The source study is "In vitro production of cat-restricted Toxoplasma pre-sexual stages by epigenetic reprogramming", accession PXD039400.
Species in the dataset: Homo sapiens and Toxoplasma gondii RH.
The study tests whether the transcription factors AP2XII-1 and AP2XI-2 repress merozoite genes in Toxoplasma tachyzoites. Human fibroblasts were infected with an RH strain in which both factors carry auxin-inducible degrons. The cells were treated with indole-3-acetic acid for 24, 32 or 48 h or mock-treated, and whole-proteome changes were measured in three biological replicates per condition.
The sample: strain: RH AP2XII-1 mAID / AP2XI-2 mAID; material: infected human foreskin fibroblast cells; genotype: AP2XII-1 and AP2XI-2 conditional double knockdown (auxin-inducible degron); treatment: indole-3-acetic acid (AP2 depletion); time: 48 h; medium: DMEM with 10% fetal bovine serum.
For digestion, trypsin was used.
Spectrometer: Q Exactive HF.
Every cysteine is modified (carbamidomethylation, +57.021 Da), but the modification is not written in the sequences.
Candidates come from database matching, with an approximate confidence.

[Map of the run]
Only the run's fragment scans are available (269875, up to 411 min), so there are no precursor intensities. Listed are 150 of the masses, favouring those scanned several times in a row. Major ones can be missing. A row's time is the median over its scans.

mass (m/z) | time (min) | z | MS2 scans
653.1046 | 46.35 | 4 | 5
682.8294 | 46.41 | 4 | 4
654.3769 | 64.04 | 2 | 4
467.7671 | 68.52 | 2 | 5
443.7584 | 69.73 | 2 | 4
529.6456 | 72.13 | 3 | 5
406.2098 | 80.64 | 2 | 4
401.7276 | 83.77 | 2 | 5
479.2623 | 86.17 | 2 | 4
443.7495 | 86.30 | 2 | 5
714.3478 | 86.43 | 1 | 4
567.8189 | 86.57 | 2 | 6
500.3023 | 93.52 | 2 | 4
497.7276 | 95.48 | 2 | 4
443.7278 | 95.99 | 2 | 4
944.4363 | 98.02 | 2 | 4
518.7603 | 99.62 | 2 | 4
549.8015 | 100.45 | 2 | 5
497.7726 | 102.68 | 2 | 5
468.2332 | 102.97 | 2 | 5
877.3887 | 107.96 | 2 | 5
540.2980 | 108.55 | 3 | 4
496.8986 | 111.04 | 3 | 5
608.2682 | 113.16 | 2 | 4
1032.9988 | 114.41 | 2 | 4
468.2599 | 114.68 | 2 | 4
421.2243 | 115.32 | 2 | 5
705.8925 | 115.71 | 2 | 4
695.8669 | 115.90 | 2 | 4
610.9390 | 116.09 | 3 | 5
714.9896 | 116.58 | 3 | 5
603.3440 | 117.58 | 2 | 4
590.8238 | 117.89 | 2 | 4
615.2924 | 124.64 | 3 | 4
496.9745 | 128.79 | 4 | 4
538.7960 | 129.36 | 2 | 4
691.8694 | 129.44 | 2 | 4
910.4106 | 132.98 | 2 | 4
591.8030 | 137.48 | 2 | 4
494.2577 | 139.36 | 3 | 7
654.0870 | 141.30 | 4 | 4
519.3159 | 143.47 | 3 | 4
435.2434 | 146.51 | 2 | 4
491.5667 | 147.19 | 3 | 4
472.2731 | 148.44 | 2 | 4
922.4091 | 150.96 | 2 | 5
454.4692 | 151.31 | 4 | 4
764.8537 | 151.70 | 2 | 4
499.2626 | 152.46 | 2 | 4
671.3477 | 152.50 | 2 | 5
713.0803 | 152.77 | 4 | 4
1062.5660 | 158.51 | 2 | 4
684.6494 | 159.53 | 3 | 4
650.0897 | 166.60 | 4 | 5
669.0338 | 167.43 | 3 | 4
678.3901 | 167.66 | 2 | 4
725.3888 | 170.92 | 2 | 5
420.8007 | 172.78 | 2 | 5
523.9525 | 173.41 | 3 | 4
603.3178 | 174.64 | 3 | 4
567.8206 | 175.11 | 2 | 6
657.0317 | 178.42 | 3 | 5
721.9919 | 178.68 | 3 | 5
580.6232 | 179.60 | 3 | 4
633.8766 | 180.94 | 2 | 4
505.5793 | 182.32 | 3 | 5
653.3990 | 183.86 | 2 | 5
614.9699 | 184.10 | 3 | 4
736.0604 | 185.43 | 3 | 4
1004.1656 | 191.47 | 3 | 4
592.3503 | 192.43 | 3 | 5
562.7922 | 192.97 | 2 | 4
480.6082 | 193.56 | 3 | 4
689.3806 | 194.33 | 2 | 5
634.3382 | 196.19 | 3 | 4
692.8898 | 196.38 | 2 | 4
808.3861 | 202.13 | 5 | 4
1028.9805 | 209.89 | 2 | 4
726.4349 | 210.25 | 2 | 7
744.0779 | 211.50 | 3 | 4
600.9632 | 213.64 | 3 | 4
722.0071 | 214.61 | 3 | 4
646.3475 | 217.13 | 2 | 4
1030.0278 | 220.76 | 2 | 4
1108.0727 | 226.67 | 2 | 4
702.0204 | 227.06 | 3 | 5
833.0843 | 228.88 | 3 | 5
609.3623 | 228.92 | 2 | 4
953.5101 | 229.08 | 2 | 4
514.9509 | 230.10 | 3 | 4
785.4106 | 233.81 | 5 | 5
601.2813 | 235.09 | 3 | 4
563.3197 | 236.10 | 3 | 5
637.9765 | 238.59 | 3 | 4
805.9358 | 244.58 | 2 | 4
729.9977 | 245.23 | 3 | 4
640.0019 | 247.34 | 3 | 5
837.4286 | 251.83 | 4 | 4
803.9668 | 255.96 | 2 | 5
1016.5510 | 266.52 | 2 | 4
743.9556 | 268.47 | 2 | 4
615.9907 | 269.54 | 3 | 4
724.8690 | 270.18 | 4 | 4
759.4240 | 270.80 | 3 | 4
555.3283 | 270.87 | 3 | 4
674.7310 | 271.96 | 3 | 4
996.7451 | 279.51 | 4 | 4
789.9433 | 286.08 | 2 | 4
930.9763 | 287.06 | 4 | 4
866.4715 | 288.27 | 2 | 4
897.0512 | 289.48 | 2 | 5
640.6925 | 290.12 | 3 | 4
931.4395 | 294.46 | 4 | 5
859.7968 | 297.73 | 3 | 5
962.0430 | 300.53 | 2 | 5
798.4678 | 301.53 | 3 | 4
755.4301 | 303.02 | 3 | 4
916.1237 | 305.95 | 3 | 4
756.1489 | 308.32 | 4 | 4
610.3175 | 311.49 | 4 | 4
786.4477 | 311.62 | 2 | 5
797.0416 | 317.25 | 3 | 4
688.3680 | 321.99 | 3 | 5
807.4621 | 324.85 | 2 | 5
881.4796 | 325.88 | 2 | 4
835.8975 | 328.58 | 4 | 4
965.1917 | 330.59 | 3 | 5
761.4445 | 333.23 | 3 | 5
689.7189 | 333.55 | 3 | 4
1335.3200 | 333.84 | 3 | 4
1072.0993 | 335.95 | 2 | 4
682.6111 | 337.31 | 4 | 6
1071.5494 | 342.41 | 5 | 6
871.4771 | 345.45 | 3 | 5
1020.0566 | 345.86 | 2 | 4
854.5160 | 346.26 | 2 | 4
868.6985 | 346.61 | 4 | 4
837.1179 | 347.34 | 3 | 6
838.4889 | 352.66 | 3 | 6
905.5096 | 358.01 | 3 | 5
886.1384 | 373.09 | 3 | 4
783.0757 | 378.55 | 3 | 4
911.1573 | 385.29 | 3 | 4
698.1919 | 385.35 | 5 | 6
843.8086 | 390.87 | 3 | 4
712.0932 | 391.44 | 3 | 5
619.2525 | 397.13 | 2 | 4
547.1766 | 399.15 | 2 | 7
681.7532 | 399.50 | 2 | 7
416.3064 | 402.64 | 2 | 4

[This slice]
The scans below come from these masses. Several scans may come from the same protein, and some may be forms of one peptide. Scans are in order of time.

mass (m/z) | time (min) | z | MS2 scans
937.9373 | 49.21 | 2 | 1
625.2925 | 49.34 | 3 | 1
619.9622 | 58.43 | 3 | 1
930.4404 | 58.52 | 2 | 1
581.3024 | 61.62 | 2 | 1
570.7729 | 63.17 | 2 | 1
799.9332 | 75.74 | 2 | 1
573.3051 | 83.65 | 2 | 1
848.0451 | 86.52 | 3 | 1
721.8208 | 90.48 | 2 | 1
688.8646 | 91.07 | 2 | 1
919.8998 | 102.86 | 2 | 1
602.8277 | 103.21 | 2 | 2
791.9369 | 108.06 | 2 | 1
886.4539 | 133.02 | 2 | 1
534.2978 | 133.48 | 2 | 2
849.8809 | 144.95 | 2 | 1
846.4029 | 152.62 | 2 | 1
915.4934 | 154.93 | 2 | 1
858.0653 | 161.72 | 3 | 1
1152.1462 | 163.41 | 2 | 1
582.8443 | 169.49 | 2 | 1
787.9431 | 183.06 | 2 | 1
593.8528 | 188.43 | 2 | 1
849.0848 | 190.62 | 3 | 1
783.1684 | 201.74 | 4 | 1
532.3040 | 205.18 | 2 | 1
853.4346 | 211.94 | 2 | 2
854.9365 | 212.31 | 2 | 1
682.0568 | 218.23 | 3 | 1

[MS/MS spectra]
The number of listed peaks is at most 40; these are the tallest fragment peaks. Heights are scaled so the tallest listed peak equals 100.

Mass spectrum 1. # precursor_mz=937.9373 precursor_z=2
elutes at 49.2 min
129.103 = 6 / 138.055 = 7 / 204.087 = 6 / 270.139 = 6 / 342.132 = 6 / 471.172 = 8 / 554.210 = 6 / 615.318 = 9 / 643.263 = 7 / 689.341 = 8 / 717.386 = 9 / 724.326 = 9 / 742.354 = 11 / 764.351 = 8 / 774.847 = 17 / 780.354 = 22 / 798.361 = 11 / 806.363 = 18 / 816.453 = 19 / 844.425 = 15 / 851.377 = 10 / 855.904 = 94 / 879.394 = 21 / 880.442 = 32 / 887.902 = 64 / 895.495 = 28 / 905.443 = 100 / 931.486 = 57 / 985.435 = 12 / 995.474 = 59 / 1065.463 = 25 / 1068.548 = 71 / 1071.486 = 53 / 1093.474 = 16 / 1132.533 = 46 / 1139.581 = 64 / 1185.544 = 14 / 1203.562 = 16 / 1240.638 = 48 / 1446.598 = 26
Assigned peaks:
mz,ion
880.442,y8
995.474,y9
1132.533,y10
1203.562,y11
774.847,y14^2
887.902,y16^2
879.394,b8
1093.474,b10
717.386,y7-CH4SO
764.351,y7-NH3
816.453,y8-CH4SO
1185.544,y11-H2O
724.326,b7-H2O
471.172,internal-PEDE
Suggested sequence: VPEDETAHDVTVTM(ox)SAR as its M+1 isotope
Assignment confidence: fairly confident

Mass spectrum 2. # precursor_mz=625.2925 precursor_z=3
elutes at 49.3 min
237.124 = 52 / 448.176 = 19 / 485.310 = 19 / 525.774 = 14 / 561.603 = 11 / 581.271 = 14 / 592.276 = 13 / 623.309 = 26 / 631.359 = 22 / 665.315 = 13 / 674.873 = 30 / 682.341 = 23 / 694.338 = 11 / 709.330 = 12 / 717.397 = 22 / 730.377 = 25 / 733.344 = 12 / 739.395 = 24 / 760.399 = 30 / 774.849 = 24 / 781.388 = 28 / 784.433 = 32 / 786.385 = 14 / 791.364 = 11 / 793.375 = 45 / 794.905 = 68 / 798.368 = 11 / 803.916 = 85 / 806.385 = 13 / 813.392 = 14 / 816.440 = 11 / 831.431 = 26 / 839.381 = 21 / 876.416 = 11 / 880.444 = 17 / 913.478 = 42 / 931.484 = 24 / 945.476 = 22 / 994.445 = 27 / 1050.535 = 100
Assigned peaks:
mz,ion
581.271,y5
781.388,y7
880.444,y8
774.849,y14^2
839.381,y15^2
931.484,y9-CH4SO
Suggested sequence: VPEDETAHDVTVTM(ox)SAR
Assignment confidence: fairly confident

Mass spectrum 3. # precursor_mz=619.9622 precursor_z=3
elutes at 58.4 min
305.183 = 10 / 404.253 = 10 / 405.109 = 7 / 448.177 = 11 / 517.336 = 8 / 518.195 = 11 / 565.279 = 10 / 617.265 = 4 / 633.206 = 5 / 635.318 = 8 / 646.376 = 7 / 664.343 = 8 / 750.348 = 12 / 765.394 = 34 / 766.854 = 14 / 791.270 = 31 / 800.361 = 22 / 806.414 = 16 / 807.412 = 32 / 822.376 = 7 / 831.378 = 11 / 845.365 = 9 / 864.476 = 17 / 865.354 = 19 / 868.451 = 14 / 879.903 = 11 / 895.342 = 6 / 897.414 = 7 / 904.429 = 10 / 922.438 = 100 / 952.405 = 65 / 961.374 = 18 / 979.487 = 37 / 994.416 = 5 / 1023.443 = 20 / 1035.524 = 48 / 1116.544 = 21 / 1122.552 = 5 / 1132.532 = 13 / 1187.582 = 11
Against scan 2, the neutral mass is about 15.99 Da lighter. Moved by the same mass, divided by the ion's charge: scan 2's y5 to 565.279, y7 to 765.394, y14^2 to 766.854, y15^2 to 831.378.
Assigned peaks:
mz,ion
565.279,y5
664.343,y6
765.394,y7
864.476,y8
979.487,y9
1116.544,y10
1187.582,y11
766.854,y14^2
831.378,y15^2
879.903,y16^2
994.416,b9
822.376,y15-H2O^2
Suggested sequence: VPEDETAHDVTVTMSAR
Assignment confidence: confident

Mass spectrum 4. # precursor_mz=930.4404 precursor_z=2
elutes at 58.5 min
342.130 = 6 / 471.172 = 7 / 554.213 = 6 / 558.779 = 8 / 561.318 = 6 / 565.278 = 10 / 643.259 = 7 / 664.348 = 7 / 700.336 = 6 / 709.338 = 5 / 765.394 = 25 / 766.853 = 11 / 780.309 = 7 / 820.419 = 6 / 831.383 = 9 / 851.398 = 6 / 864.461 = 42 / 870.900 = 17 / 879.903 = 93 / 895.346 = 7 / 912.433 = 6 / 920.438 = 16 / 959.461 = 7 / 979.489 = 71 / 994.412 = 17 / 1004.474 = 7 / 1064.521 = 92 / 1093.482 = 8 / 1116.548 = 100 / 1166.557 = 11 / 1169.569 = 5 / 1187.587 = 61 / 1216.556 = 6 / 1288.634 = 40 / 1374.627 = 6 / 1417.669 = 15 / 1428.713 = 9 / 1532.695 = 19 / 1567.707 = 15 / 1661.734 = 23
Assigned peaks:
mz,ion
565.278,y5
664.348,y6
765.394,y7
864.461,y8
979.489,y9
1116.548,y10
558.779,y10^2
1187.587,y11
1288.634,y12
1417.669,y13
709.338,y13^2
1532.695,y14
766.853,y14^2
1661.734,y15
831.383,y15^2
879.903,y16^2
994.412,b9
1093.482,b10
1169.569,y11-H2O
700.336,y13-H2O^2
870.900,y16-H2O^2
920.438,prec-H2O^2
342.130,internal-PED
471.172,internal-PEDE
643.259,internal-PEDETA
Suggested sequence: VPEDETAHDVTVTMSAR as its M+2 isotope
Assignment confidence: confident

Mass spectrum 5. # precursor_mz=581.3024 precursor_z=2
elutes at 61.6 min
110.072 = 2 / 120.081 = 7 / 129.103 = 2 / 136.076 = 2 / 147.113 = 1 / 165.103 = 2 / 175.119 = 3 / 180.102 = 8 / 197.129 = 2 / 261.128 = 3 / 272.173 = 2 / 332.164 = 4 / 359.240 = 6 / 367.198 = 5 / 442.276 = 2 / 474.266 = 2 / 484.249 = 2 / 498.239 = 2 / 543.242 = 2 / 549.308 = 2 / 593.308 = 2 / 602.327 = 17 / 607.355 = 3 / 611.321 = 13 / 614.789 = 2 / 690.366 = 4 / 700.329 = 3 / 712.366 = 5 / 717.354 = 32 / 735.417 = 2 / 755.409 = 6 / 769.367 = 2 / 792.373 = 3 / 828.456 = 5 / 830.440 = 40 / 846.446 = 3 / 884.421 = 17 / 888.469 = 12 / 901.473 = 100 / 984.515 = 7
Assigned peaks:
mz,ion
175.119,y1
359.240,y3
474.266,y4
602.327,y5
717.354,y6
830.440,y7
901.473,y8
261.128,b2
332.164,b3
700.329,y6-NH3
984.515,y9-CH4SO
197.129,b2-CH4SO
Suggested sequence: LM(ox)AIDQDALR
Assignment confidence: confident

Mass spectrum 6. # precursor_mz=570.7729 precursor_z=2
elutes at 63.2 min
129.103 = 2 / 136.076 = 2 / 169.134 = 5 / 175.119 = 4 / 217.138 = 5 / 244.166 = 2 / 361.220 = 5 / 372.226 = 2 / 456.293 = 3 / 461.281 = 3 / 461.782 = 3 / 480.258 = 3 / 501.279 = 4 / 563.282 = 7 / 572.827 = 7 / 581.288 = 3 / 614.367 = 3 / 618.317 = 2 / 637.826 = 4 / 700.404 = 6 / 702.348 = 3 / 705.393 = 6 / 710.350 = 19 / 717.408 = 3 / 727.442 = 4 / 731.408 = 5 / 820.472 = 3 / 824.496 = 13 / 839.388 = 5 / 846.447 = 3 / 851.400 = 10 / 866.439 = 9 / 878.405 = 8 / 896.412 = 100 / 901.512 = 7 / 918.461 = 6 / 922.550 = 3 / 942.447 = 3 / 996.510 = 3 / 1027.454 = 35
Assigned peaks:
mz,ion
175.119,y1
361.220,y3
563.282,y5
710.350,y6
839.388,y7
896.412,y8
1027.454,y9
878.405,y8-H2O
217.138,a2
Suggested sequence: IMGEFSDSVR
Assignment confidence: confident

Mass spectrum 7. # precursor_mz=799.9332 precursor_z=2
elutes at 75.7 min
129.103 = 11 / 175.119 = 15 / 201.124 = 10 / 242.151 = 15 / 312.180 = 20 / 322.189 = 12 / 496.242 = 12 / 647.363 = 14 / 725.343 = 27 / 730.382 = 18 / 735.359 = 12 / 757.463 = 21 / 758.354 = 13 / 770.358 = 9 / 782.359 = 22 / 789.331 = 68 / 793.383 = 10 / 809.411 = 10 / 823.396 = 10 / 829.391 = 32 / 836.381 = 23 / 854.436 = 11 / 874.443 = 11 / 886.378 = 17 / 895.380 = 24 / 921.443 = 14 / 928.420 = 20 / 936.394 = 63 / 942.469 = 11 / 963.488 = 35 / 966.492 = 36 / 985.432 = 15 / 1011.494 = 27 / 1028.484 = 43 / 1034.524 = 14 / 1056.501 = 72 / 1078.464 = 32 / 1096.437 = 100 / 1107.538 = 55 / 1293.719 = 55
Assigned peaks:
mz,ion
242.151,b2
886.378,b8
985.432,b9
129.103,y1-H2O
1293.719,y13-CH4SO
921.443,b9-CH4SO
Suggested sequence: LQAM(ox)DSSHVALVALK
Assignment confidence: tentative

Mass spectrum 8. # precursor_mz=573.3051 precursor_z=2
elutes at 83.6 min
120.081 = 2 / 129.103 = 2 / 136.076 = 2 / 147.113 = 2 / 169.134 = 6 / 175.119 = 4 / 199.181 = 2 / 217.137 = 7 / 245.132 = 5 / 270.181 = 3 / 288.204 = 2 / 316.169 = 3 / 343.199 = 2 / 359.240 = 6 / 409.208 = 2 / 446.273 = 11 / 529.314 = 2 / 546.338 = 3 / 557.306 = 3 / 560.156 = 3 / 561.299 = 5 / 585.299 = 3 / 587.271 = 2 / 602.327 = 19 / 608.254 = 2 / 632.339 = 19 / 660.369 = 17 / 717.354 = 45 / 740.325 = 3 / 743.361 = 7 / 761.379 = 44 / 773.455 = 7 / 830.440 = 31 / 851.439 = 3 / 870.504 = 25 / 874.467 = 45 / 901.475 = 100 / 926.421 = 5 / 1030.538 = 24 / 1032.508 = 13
Compared with scan 5, this peptide measures about 15.99 Da lighter. Recurring here: scan 5's y1, y3, y5, y6, y7 and y8. Moved by the same mass: that scan's b2 to 245.132, b3 to 316.169.
Assigned peaks:
mz,ion
175.119,y1
288.204,y2
359.240,y3
602.327,y5
717.354,y6
830.440,y7
901.475,y8
1032.508,y9
245.132,b2
316.169,b3
585.299,y5-NH3
217.137,a2
Suggested sequence: LMAIDQDALR
Assignment confidence: confident
Another precursor seems to contribute: LGVLEADSAIR/2 at m/z 572.32, with b3 270.181, y4 446.273, y5 561.299, y6 632.339, y7 761.379, y8 874.467

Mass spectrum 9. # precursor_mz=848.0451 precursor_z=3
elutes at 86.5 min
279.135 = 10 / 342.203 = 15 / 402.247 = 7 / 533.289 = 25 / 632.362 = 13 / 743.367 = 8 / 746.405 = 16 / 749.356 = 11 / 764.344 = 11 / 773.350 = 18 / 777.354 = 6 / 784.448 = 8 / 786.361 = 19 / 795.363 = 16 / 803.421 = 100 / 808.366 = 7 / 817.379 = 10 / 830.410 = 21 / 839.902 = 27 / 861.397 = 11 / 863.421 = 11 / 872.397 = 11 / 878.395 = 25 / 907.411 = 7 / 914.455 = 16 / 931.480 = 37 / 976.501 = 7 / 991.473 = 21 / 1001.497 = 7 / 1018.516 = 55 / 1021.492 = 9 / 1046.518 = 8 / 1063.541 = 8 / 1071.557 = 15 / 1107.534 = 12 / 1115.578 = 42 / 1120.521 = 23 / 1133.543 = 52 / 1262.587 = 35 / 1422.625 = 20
Assigned peaks:
mz,ion
402.247,y3
533.289,y4
632.362,y5
746.405,y6
803.421,y7
931.480,y8
1018.516,y9
1133.543,y10
1262.587,y11
1422.625,y12
749.356,b6
878.395,b7
991.473,b8
1120.521,b9
914.455,y8-NH3
1001.497,y9-NH3
Suggested sequence: TFKDEQELECEDSQGNVMNLR
Assignment confidence: confident

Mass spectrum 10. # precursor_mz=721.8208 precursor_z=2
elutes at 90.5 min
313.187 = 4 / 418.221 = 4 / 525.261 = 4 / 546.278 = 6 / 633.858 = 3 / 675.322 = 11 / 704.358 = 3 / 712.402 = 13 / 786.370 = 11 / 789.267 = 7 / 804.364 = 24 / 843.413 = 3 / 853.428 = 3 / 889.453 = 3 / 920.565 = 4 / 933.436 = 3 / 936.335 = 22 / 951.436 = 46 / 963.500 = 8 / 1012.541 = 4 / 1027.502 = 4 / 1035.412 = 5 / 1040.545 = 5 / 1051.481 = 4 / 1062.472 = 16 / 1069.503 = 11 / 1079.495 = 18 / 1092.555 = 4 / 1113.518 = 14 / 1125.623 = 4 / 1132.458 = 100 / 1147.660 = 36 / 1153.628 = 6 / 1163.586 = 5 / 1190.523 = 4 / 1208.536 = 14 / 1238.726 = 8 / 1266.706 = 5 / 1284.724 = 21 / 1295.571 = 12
Assigned peaks:
mz,ion
418.221,y3
546.278,y4
675.322,y5
804.364,y6
951.436,y7
1079.495,y8
1208.536,y9
1295.571,y10
1062.472,y8-NH3
1190.523,y9-H2O
Suggested sequence: FSEQFEEQWGR
Assignment confidence: confident

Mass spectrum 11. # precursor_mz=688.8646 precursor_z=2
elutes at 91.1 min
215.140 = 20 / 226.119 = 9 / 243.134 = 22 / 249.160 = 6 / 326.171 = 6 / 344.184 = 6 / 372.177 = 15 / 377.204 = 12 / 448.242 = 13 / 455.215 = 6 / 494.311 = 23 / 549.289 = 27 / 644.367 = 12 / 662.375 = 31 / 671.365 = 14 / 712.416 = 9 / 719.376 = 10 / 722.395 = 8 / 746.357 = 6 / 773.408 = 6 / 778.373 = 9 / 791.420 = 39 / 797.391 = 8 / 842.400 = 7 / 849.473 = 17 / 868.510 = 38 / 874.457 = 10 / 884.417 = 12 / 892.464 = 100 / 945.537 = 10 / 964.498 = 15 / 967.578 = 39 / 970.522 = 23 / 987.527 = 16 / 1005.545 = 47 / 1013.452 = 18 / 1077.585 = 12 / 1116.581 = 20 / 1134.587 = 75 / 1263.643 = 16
Assigned peaks:
mz,ion
377.204,y3
448.242,y4
549.289,y5
662.375,y6
791.420,y7
892.464,y8
1005.545,y9
1134.587,y10
1263.643,y11
243.134,b2
372.177,b3
644.367,y6-H2O
773.408,y7-H2O
874.457,y8-H2O
987.527,y9-H2O
1116.581,y10-H2O
215.140,a2
344.184,a3
Suggested sequence: LEELTELTATEK
Assignment confidence: confident
Another precursor seems to contribute: ANPQVGVAFPHIK/2 at m/z 689.39, with y4 494.311, y6 712.416, y8 868.510, y9 967.578

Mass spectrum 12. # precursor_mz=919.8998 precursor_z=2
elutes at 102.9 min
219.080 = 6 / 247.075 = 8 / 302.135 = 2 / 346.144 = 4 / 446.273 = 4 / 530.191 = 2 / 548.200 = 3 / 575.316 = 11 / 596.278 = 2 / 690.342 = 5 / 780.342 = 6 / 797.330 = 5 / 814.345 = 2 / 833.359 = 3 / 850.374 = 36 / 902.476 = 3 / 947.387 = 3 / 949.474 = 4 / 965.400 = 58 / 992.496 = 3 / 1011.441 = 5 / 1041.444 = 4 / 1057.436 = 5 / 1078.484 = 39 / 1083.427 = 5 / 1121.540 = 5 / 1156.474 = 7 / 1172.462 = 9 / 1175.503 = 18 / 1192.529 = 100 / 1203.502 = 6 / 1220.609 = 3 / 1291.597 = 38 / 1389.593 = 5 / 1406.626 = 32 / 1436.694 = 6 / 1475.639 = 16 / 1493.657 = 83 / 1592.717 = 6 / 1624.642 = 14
Assigned peaks:
mz,ion
446.273,y4
575.316,y5
690.342,y6
850.374,y7
965.400,y8
1078.484,y9
1192.529,y10
1291.597,y11
1406.626,y12
1493.657,y13
1592.717,y14
247.075,b2
346.144,b3
548.200,b5
947.387,y8-H2O
1175.503,y10-NH3
1389.593,y12-NH3
1475.639,y13-H2O
530.191,b5-H2O
219.080,a2
302.135,internal-VSD
Suggested sequence: DMVSDVNLDCDETGLR
Assignment confidence: confident

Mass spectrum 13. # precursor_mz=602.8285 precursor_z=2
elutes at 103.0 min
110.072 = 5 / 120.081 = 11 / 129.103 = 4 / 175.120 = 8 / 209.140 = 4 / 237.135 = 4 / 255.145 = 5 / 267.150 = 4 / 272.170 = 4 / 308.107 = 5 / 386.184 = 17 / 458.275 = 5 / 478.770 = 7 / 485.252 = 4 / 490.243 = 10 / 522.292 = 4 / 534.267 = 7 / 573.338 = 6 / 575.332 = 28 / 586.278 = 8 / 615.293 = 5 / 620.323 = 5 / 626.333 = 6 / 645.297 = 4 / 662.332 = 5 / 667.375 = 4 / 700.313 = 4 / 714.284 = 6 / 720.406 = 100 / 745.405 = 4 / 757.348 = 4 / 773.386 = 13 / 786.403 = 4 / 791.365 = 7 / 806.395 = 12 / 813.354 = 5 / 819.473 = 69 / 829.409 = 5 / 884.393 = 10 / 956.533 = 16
Assigned peaks:
mz,ion
175.120,y1
272.170,y2
573.338,y5
720.406,y6
819.473,y7
956.533,y8
478.770,y8^2
386.184,b3
485.252,b4
255.145,y2-NH3
209.140,internal-HV-CO
237.135,internal-HV
110.072,imm H
120.081,imm F
Suggested sequence: TFHVFTSIPR
Assignment confidence: confident

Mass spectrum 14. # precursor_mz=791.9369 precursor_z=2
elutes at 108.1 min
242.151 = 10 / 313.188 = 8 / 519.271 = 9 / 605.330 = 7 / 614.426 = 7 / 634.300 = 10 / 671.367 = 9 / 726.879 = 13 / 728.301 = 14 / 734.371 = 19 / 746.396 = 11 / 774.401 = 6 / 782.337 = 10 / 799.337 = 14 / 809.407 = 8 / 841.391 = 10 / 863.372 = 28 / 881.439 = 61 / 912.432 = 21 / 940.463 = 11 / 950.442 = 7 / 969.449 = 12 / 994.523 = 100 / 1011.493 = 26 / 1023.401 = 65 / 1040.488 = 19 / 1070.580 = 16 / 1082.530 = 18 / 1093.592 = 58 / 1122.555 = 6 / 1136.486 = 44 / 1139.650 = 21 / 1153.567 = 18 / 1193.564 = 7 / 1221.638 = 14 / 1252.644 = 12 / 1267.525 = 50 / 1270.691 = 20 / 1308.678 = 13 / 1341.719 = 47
Assigned peaks:
mz,ion
614.426,y6
1139.650,y11
1270.691,y12
1341.719,y13
671.367,y13^2
242.151,b2
313.188,b3
969.449,b9
1040.488,b10
1153.567,b11
1252.644,b12
726.879,y14-NH3^2
Suggested sequence: LQAMDSSHVALVALK
Assignment confidence: confident
Another precursor seems to contribute: QWMICGGDDCALR/2 at m/z 791.34, with y4 519.271, y5 634.300, y8 863.372, y9 1023.401, y10 1136.486, y11 1267.525

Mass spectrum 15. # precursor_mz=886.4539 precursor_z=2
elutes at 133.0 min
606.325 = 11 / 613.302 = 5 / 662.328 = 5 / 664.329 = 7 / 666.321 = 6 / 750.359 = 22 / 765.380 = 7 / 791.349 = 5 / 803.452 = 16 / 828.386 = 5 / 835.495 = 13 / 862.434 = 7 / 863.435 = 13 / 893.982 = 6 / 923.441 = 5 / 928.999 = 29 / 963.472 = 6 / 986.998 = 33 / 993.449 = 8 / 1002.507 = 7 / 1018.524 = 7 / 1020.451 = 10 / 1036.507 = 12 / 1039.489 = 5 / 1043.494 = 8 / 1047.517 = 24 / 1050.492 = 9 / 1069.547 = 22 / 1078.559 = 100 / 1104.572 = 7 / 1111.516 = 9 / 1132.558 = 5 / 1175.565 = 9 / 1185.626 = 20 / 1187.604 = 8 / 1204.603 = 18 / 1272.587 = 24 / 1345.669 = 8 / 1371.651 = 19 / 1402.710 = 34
Assigned peaks:
mz,ion
666.321,y5
765.380,y6
1043.494,y8
1272.587,y10
1371.651,y11
1104.572,b10
Suggested sequence: ALTIVTQYDVEAYQR as its M+2 isotope
Assignment confidence: leaning

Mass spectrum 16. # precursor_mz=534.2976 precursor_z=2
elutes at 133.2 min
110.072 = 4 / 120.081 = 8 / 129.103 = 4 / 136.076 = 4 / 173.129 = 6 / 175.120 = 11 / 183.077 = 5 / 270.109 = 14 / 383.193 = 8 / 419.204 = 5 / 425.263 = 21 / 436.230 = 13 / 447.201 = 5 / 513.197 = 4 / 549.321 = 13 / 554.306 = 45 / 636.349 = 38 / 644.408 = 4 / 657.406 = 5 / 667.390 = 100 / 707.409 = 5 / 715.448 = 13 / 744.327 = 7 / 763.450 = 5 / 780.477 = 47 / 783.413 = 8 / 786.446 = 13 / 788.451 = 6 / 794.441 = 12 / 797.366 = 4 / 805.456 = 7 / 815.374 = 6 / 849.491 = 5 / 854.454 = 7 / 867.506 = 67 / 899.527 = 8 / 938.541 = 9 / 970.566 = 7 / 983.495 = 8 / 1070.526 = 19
Assigned peaks:
mz,ion
175.120,y1
425.263,y3
554.306,y4
667.390,y5
780.477,y6
867.506,y7
938.541,y8
763.450,y6-NH3
849.491,y7-H2O
183.077,b2-H2O
270.109,b3-H2O
383.193,b4-H2O
110.072,imm H
Suggested sequence: (ac)-SASLLEHLR
Assignment confidence: confident
Another precursor seems to contribute: NLYHSEAFSINFR/3 at m/z 533.26, with y3 436.230, y5 636.349, y6 783.413, b7 815.374, y7 854.454, y8 983.495, y9 1070.526

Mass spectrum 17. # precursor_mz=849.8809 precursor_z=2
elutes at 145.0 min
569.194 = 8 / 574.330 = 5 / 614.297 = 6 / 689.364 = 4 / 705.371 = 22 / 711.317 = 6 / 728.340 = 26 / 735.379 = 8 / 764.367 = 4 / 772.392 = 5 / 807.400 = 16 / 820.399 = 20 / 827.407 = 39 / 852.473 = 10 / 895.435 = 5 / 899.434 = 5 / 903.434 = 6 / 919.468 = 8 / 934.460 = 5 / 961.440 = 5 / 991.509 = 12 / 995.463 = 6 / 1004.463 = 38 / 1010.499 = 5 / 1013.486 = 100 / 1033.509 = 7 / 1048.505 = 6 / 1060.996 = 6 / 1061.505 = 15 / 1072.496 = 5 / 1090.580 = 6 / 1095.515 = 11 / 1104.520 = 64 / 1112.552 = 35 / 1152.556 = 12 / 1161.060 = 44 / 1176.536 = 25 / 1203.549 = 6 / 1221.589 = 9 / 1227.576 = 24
Assigned peaks:
mz,ion
614.297,y4
728.340,y5
827.407,y6
1013.486,y7
1112.552,y8
1227.576,y9
711.317,y5-NH3
995.463,y7-H2O
1095.515,y8-NH3
569.194,b7-H2O
Suggested sequence: EGGGGNDVWVNFYER
Assignment confidence: fairly confident

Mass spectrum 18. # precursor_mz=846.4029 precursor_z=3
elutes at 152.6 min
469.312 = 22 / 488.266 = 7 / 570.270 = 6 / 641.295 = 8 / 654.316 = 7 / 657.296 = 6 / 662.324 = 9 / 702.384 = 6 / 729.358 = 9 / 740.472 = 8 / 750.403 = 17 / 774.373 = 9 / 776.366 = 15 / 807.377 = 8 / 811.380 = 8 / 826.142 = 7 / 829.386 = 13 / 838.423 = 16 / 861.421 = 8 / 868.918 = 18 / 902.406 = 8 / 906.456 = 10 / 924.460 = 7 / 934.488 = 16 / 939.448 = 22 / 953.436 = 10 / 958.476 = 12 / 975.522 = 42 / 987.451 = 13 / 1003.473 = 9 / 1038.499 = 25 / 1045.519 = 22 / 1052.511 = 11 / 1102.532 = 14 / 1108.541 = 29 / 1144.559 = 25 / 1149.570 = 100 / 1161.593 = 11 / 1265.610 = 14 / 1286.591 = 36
Assigned peaks:
mz,ion
776.366,y6
939.448,y7
1052.511,y8
1149.570,y9
868.918,y14^2
1038.499,b17^2
811.380,y13-H2O^2
Suggested sequence: EVPGWQ(deam)TPTM(ox)ELPLYCRPTDK as its M+2 isotope
Assignment confidence: tentative
Alternatives: EVPGWQTPTM(ox)ELPLYCRPTDK as its M+3 isotope, doubtful
Either deamidation, or the instrument picked a heavier isotope.

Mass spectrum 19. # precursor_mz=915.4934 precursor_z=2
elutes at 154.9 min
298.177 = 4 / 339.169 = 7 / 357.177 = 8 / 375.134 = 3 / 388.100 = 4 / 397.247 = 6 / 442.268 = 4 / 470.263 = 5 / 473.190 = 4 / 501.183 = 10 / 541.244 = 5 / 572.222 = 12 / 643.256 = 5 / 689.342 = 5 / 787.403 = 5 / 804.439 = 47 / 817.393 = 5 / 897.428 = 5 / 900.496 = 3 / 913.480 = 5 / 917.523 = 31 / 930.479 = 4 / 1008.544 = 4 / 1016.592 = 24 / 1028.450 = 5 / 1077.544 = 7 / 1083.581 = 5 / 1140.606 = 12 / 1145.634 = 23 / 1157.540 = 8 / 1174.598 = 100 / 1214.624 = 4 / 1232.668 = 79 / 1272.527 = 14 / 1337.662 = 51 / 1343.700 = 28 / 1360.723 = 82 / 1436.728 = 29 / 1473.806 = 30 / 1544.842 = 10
Assigned peaks:
mz,ion
804.439,y7
917.523,y8
1016.592,y9
1145.634,y10
1232.668,y11
1360.723,y12
1473.806,y13
1544.842,y14
357.177,b4
470.263,b5
787.403,y7-NH3
900.496,y8-NH3
1343.700,y12-NH3
339.169,b4-H2O
1008.544,b10-H2O
442.268,a5
Suggested sequence: SPTAIQSEVLPYALQGR
Assignment confidence: confident

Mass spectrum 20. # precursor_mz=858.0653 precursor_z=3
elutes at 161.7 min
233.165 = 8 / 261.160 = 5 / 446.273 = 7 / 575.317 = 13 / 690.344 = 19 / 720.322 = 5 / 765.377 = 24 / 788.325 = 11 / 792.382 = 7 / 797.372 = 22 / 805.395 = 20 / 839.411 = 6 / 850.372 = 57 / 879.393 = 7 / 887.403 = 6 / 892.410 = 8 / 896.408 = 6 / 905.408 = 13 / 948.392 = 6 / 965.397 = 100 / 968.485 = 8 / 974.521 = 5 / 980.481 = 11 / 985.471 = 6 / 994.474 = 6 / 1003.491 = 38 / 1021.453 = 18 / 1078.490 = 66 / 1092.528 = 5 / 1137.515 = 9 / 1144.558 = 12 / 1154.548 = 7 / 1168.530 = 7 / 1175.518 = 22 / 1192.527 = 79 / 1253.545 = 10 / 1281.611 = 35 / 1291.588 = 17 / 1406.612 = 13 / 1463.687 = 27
Relative to scan 12, this peptide measures about 733.39 Da heavier. Recurring here: scan 12's y5, y6, y7, y8, y9, y10, y11 and y12. Moved by the same mass: scan 12's b2 to 980.481 (b8 here), b5 to 1281.611 (b11 here).
Assigned peaks:
mz,ion
446.273,y4
575.317,y5
690.344,y6
850.372,y7
965.397,y8
1078.490,y9
1192.527,y10
1291.588,y11
1406.612,y12
261.160,b2
980.481,b8
1281.611,b11
1175.518,y10-NH3
233.165,a2
Suggested sequence: LFESIKDM(ox)VSDVNLDCDETGLR
Assignment confidence: fairly confident

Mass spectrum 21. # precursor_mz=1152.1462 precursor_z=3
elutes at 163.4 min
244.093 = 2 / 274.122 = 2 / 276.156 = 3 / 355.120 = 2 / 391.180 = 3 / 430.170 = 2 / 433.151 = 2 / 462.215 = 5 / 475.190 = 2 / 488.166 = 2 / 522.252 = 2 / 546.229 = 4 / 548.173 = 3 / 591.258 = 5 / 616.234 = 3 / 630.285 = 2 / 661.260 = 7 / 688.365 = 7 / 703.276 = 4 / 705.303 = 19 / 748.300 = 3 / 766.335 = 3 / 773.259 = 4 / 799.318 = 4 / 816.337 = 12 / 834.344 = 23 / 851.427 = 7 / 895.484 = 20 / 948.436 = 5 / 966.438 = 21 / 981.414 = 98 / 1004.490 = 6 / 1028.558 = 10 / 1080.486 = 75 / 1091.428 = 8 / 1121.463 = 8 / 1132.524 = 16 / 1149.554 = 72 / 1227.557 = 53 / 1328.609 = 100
Assigned peaks:
mz,ion
276.156,y2
391.180,y3
462.215,y4
591.258,y5
705.303,y6
834.344,y7
981.414,y8
1080.486,y9
1227.557,y10
1328.609,y11
274.122,b2
475.190,b4
546.229,b5
661.260,b6
748.300,b7
816.337,y7-H2O
1091.428,b10-NH3
244.093,internal-NE
433.151,internal-CSNA
Suggested sequence: LCSNADSCSIQNEEDSDTVTFVFENEADEK as its M+1 isotope
Assignment confidence: tentative
Alternatives: LCSNADSCSIQN(deam)EEDSDTVTFVFENEADEK, doubtful; LCSNADSCSIQ(deam)NEEDSDTVTFVFENEADEK, doubtful
Either deamidation, or the instrument picked a heavier isotope.

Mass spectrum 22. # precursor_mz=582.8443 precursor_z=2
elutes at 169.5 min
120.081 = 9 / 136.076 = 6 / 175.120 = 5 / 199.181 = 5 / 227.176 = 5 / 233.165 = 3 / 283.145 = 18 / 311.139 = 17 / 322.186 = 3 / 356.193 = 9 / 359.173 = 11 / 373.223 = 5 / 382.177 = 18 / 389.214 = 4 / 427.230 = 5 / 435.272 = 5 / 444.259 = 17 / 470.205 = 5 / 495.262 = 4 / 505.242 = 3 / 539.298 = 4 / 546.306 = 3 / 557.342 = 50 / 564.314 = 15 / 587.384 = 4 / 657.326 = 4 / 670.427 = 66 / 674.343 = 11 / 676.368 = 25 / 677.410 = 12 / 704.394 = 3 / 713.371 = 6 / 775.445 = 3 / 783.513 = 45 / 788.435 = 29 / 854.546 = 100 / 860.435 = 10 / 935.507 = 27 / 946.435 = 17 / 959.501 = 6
Assigned peaks:
mz,ion
175.120,y1
373.223,y3
444.259,y4
557.342,y5
670.427,y6
783.513,y7
854.546,y8
311.139,b2
382.177,b3
495.262,b4
356.193,y3-NH3
427.230,y4-NH3
283.145,a2
199.181,internal-LI-CO
227.176,internal-LI
120.081,imm F
136.076,imm Y
Suggested sequence: FYALILAPTR
Assignment confidence: confident

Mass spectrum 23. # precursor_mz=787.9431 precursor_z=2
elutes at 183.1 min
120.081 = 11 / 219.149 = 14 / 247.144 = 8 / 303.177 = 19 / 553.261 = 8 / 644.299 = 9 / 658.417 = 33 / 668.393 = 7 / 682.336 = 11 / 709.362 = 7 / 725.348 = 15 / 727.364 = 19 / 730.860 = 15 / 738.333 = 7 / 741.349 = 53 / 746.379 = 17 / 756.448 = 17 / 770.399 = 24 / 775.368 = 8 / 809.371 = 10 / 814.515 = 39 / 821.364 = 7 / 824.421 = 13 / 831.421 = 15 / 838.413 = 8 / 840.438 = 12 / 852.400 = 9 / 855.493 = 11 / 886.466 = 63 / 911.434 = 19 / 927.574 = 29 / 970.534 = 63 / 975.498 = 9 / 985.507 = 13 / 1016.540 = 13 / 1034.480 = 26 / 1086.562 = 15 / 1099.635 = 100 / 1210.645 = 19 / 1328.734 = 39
Assigned peaks:
mz,ion
658.417,y6
814.515,y8
927.574,y9
1099.635,y11
1328.734,y13
247.144,b2
1210.645,y12-NH3
219.149,a2
120.081,imm F
Suggested sequence: FVTQGDLGVGEVLLK
Assignment confidence: leaning

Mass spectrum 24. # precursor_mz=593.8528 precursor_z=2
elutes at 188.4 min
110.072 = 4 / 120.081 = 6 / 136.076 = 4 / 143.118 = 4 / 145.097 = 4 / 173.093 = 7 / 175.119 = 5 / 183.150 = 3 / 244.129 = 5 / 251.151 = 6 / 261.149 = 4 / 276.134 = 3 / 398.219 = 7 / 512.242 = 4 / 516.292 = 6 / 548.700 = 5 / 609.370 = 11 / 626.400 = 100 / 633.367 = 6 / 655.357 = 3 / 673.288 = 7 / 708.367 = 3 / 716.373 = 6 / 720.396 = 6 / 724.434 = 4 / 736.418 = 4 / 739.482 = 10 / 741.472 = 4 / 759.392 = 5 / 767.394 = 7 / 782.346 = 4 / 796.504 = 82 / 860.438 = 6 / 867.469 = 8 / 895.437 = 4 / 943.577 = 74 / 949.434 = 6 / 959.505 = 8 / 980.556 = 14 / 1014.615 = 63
Assigned peaks:
mz,ion
175.119,y1
626.400,y5
739.482,y6
796.504,y7
943.577,y8
1014.615,y9
173.093,b2
244.129,b3
609.370,y5-NH3
145.097,a2
276.134,internal-AFG
120.081,imm F
Suggested sequence: TAAFGLPILQR
Assignment confidence: confident

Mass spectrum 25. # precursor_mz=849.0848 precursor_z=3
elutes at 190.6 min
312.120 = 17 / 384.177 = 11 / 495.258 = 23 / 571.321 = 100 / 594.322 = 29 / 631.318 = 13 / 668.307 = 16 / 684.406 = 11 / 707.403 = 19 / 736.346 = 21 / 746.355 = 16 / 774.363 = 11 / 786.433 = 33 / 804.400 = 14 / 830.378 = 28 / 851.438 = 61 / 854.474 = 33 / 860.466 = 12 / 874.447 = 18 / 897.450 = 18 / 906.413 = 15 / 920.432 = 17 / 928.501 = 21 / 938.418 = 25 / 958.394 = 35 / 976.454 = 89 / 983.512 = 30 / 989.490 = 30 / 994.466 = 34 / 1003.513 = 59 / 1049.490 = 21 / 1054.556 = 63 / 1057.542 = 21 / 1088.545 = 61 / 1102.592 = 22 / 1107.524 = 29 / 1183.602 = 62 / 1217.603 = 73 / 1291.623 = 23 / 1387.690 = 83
Assigned peaks:
mz,ion
495.258,y4
594.322,y5
707.403,y6
854.474,y7
983.512,y8
1054.556,y9
1183.602,y10
1217.603,y22^2
312.120,b3
976.454,b18^2
Suggested sequence: (pyro)-QAEASQAHDKELAEAEFLVNAYK
Assignment confidence: fairly confident

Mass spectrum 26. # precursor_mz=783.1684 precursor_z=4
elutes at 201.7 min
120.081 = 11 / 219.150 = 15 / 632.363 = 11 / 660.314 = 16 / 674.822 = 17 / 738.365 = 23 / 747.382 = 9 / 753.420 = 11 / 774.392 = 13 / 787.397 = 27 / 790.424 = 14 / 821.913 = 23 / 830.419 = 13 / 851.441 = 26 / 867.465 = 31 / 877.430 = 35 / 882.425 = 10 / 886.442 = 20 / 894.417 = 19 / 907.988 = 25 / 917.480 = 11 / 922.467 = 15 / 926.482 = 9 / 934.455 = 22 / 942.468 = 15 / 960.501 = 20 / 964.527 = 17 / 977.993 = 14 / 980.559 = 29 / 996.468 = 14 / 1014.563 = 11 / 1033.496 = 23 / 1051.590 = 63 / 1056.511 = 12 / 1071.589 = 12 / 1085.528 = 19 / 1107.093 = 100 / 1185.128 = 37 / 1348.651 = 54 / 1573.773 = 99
Assigned peaks:
mz,ion
632.363,y6
747.382,y7
1033.496,y10
1348.651,y13
674.822,y13^2
1573.773,y15
787.397,y15^2
851.441,y16^2
907.988,y17^2
964.527,y18^2
1107.093,y21^2
1185.128,y23^2
790.424,y23^3
917.480,b9
1085.528,b11-H2O
219.150,a2
120.081,imm F
Suggested sequence: FVTQGDLGVGEVLLKPKPFANGDDSGVEIK
Assignment confidence: fairly confident

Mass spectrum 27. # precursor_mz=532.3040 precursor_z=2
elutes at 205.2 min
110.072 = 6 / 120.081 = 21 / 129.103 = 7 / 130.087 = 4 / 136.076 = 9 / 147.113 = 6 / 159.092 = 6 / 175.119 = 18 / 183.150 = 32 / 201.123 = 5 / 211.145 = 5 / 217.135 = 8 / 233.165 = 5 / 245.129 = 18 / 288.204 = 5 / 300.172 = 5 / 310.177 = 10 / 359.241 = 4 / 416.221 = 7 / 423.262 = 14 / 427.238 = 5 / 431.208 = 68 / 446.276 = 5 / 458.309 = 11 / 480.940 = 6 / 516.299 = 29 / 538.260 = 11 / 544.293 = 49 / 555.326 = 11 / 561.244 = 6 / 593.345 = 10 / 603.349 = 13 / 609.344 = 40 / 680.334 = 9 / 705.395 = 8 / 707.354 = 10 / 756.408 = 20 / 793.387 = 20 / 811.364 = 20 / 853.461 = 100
Assigned peaks:
mz,ion
147.113,y1
310.177,y2
423.262,y3
609.344,y4
756.408,y5
853.461,y6
427.238,y6^2
211.145,b2
129.103,y1-H2O
130.087,y1-NH3
183.150,a2
217.135,internal-PF-CO
245.129,internal-PF
300.172,internal-WL
431.208,internal-PFW
544.293,internal-IPFW
707.354,internal-PFWLY
120.081,imm F
136.076,imm Y
159.092,imm W
Suggested sequence: PIPFWLYK
Assignment confidence: confident

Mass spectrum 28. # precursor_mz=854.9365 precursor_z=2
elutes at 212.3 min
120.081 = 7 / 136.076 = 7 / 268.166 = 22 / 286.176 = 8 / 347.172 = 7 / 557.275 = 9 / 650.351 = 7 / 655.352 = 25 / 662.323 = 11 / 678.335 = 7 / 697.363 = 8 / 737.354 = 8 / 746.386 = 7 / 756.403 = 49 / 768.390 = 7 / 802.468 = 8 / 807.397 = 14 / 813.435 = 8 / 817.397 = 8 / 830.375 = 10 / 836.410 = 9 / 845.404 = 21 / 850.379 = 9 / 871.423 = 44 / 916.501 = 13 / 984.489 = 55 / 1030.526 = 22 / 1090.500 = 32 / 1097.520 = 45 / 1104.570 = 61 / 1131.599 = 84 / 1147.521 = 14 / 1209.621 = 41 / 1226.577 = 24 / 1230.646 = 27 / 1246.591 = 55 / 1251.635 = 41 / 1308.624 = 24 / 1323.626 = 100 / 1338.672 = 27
Assigned peaks:
mz,ion
655.352,y6
756.403,y7
871.423,y8
1131.599,y10
1246.591,y11
347.172,b3
557.275,b5-H2O
120.081,imm F
Suggested sequence: QAFLDFLDTPAQSPR as its M+3 isotope
Assignment confidence: fairly confident

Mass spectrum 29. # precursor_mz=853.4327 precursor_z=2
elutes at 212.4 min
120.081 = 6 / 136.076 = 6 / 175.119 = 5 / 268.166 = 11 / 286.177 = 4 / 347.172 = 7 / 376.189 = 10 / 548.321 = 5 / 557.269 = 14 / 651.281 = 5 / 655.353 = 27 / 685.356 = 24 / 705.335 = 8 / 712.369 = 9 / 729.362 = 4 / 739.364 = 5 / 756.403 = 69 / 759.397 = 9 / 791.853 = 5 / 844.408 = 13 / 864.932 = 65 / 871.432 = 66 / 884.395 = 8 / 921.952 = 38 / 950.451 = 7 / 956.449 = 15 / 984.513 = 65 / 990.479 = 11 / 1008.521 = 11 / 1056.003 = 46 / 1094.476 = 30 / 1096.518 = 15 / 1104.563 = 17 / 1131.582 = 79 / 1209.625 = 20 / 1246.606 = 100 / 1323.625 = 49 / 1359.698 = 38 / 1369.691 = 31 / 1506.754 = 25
Assigned peaks:
mz,ion
175.119,y1
655.353,y6
756.403,y7
871.432,y8
984.513,y9
1131.582,y10
1246.606,y11
1359.698,y12
1506.754,y13
347.172,b3
950.451,b8
739.364,y7-NH3
557.269,b5-H2O
705.335,b6-NH3
376.189,internal-FLD
120.081,imm F
Suggested sequence: QAFLDFLDTPAQSPR
Assignment confidence: confident

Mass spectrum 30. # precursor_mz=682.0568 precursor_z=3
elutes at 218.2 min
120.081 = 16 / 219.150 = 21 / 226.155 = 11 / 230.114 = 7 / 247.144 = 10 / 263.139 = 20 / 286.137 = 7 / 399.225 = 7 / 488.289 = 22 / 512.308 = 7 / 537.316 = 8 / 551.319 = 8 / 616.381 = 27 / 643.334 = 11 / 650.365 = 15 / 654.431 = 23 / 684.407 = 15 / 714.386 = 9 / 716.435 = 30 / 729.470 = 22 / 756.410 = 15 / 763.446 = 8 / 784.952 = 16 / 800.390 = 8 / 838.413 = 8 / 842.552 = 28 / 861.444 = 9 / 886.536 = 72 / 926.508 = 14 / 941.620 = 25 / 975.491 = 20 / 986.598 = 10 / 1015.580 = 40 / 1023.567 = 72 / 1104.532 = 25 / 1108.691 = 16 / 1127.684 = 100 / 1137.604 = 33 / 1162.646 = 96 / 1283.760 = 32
Assigned peaks:
mz,ion
263.139,y2
488.289,y4
616.381,y5
729.470,y6
842.552,y7
941.620,y8
1127.684,y10
784.952,y15^2
247.144,b2
800.390,b8-H2O
219.150,a2
399.225,internal-GEVL
120.081,imm F
Suggested sequence: FVTQGDLGVGEVLLKPKPF
Assignment confidence: confident

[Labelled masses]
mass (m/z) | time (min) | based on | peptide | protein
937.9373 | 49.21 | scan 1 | VPEDETAHDVTVTM(ox)SAR as its M+1 isotope | DNA sliding clamp PCNA (B9PPR0)
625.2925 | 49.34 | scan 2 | VPEDETAHDVTVTM(ox)SAR | DNA sliding clamp PCNA (B9PPR0)
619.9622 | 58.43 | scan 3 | VPEDETAHDVTVTMSAR | DNA sliding clamp PCNA (B9PPR0)
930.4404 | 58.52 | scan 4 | VPEDETAHDVTVTMSAR as its M+2 isotope | DNA sliding clamp PCNA (B9PPR0)
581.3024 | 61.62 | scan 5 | LM(ox)AIDQDALR | DNA sliding clamp PCNA (B9PPR0)
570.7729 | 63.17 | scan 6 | IMGEFSDSVR | DNA sliding clamp PCNA (B9PPR0)
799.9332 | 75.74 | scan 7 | LQAM(ox)DSSHVALVALK (uncertain) | DNA sliding clamp PCNA (B9PPR0), if the peptide is right
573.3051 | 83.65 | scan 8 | LMAIDQDALR | DNA sliding clamp PCNA (B9PPR0)
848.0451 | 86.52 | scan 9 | TFKDEQELECEDSQGNVMNLR | Putative splicesome-associated protein (B6KQ91)
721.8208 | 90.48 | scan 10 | FSEQFEEQWGR | Putative splicesome-associated protein (B6KQ91)
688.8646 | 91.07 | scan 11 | LEELTELTATEK | ATP-dependent RNA helicase, putative (B9QP65)
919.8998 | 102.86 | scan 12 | DMVSDVNLDCDETGLR | DNA sliding clamp PCNA (B9PPR0)
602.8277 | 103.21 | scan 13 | TFHVFTSIPR | Putative splicesome-associated protein (B6KQ91)
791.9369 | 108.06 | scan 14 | LQAMDSSHVALVALK | DNA sliding clamp PCNA (B9PPR0)
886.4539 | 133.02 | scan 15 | ALTIVTQYDVEAYQR as its M+2 isotope (uncertain) | ATP-dependent RNA helicase, putative (B9QP65), if the peptide is right
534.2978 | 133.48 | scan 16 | (ac)-SASLLEHLR | Putative splicesome-associated protein (B6KQ91)
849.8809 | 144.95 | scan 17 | EGGGGNDVWVNFYER | Putative splicesome-associated protein (B6KQ91)
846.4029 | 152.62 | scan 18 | EVPGWQ(deam)TPTM(ox)ELPLYCRPTDK as its M+2 isotope (uncertain) | Putative splicesome-associated protein (B6KQ91)
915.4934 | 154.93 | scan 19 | SPTAIQSEVLPYALQGR | ATP-dependent RNA helicase, putative (B9QP65)
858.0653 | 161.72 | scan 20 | LFESIKDM(ox)VSDVNLDCDETGLR | DNA sliding clamp PCNA (B9PPR0)
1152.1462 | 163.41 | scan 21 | LCSNADSCSIQNEEDSDTVTFVFENEADEK as its M+1 isotope (uncertain) | DNA sliding clamp PCNA (B9PPR0)
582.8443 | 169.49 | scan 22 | FYALILAPTR | ATP-dependent RNA helicase, putative (B9QP65)
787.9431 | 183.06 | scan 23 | FVTQGDLGVGEVLLK (uncertain) | DNA sliding clamp PCNA (B9PPR0), if the peptide is right
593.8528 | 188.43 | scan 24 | TAAFGLPILQR | ATP-dependent RNA helicase, putative (B9QP65)
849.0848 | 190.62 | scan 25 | (pyro)-QAEASQAHDKELAEAEFLVNAYK | Putative splicesome-associated protein (B6KQ91)
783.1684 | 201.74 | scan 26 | FVTQGDLGVGEVLLKPKPFANGDDSGVEIK | DNA sliding clamp PCNA (B9PPR0)
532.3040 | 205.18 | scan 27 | PIPFWLYK | Putative splicesome-associated protein (B6KQ91)
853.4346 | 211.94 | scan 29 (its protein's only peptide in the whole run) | QAFLDFLDTPAQSPR | Phosphodiesterase/alkaline phosphatase D family protein (V4ZIB8) (rests on one peptide)
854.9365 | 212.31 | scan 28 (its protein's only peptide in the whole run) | QAFLDFLDTPAQSPR as its M+3 isotope | Phosphodiesterase/alkaline phosphatase D family protein (V4ZIB8) (rests on one peptide)
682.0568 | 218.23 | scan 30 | FVTQGDLGVGEVLLKPKPF | DNA sliding clamp PCNA (B9PPR0)

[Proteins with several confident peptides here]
- Scans 1, 2, 3, 4, 5, 6, 8, 12, 14, 20, 21, 26 and 30: 9 peptides of DNA sliding clamp PCNA (BN1205_004340, B9PPR0, Toxoplasma gondii). These scans cover residues 15-51, 81-110, 118-144, 152-161 and 171-200 of its 317 residues. Scans 7 and 23 may belong here too.
- Scans 9, 10, 13, 16, 17, 18, 25 and 27: 8 peptides of Putative splicesome-associated protein (BN1205_052520, B6KQ91, Toxoplasma gondii). These scans cover residues 2-10, 102-116, 236-245, 285-295, 297-317, 352-374, 448-455 and 527-547 of its 558 residues.
- Scans 11, 19, 22 and 24: 4 peptides of ATP-dependent RNA helicase, putative (BN1205_109400, B9QP65, Toxoplasma gondii). These scans cover residues 73-89, 102-112, 120-129 and 415-426 of its 479 residues. Scan 15 may belong here too.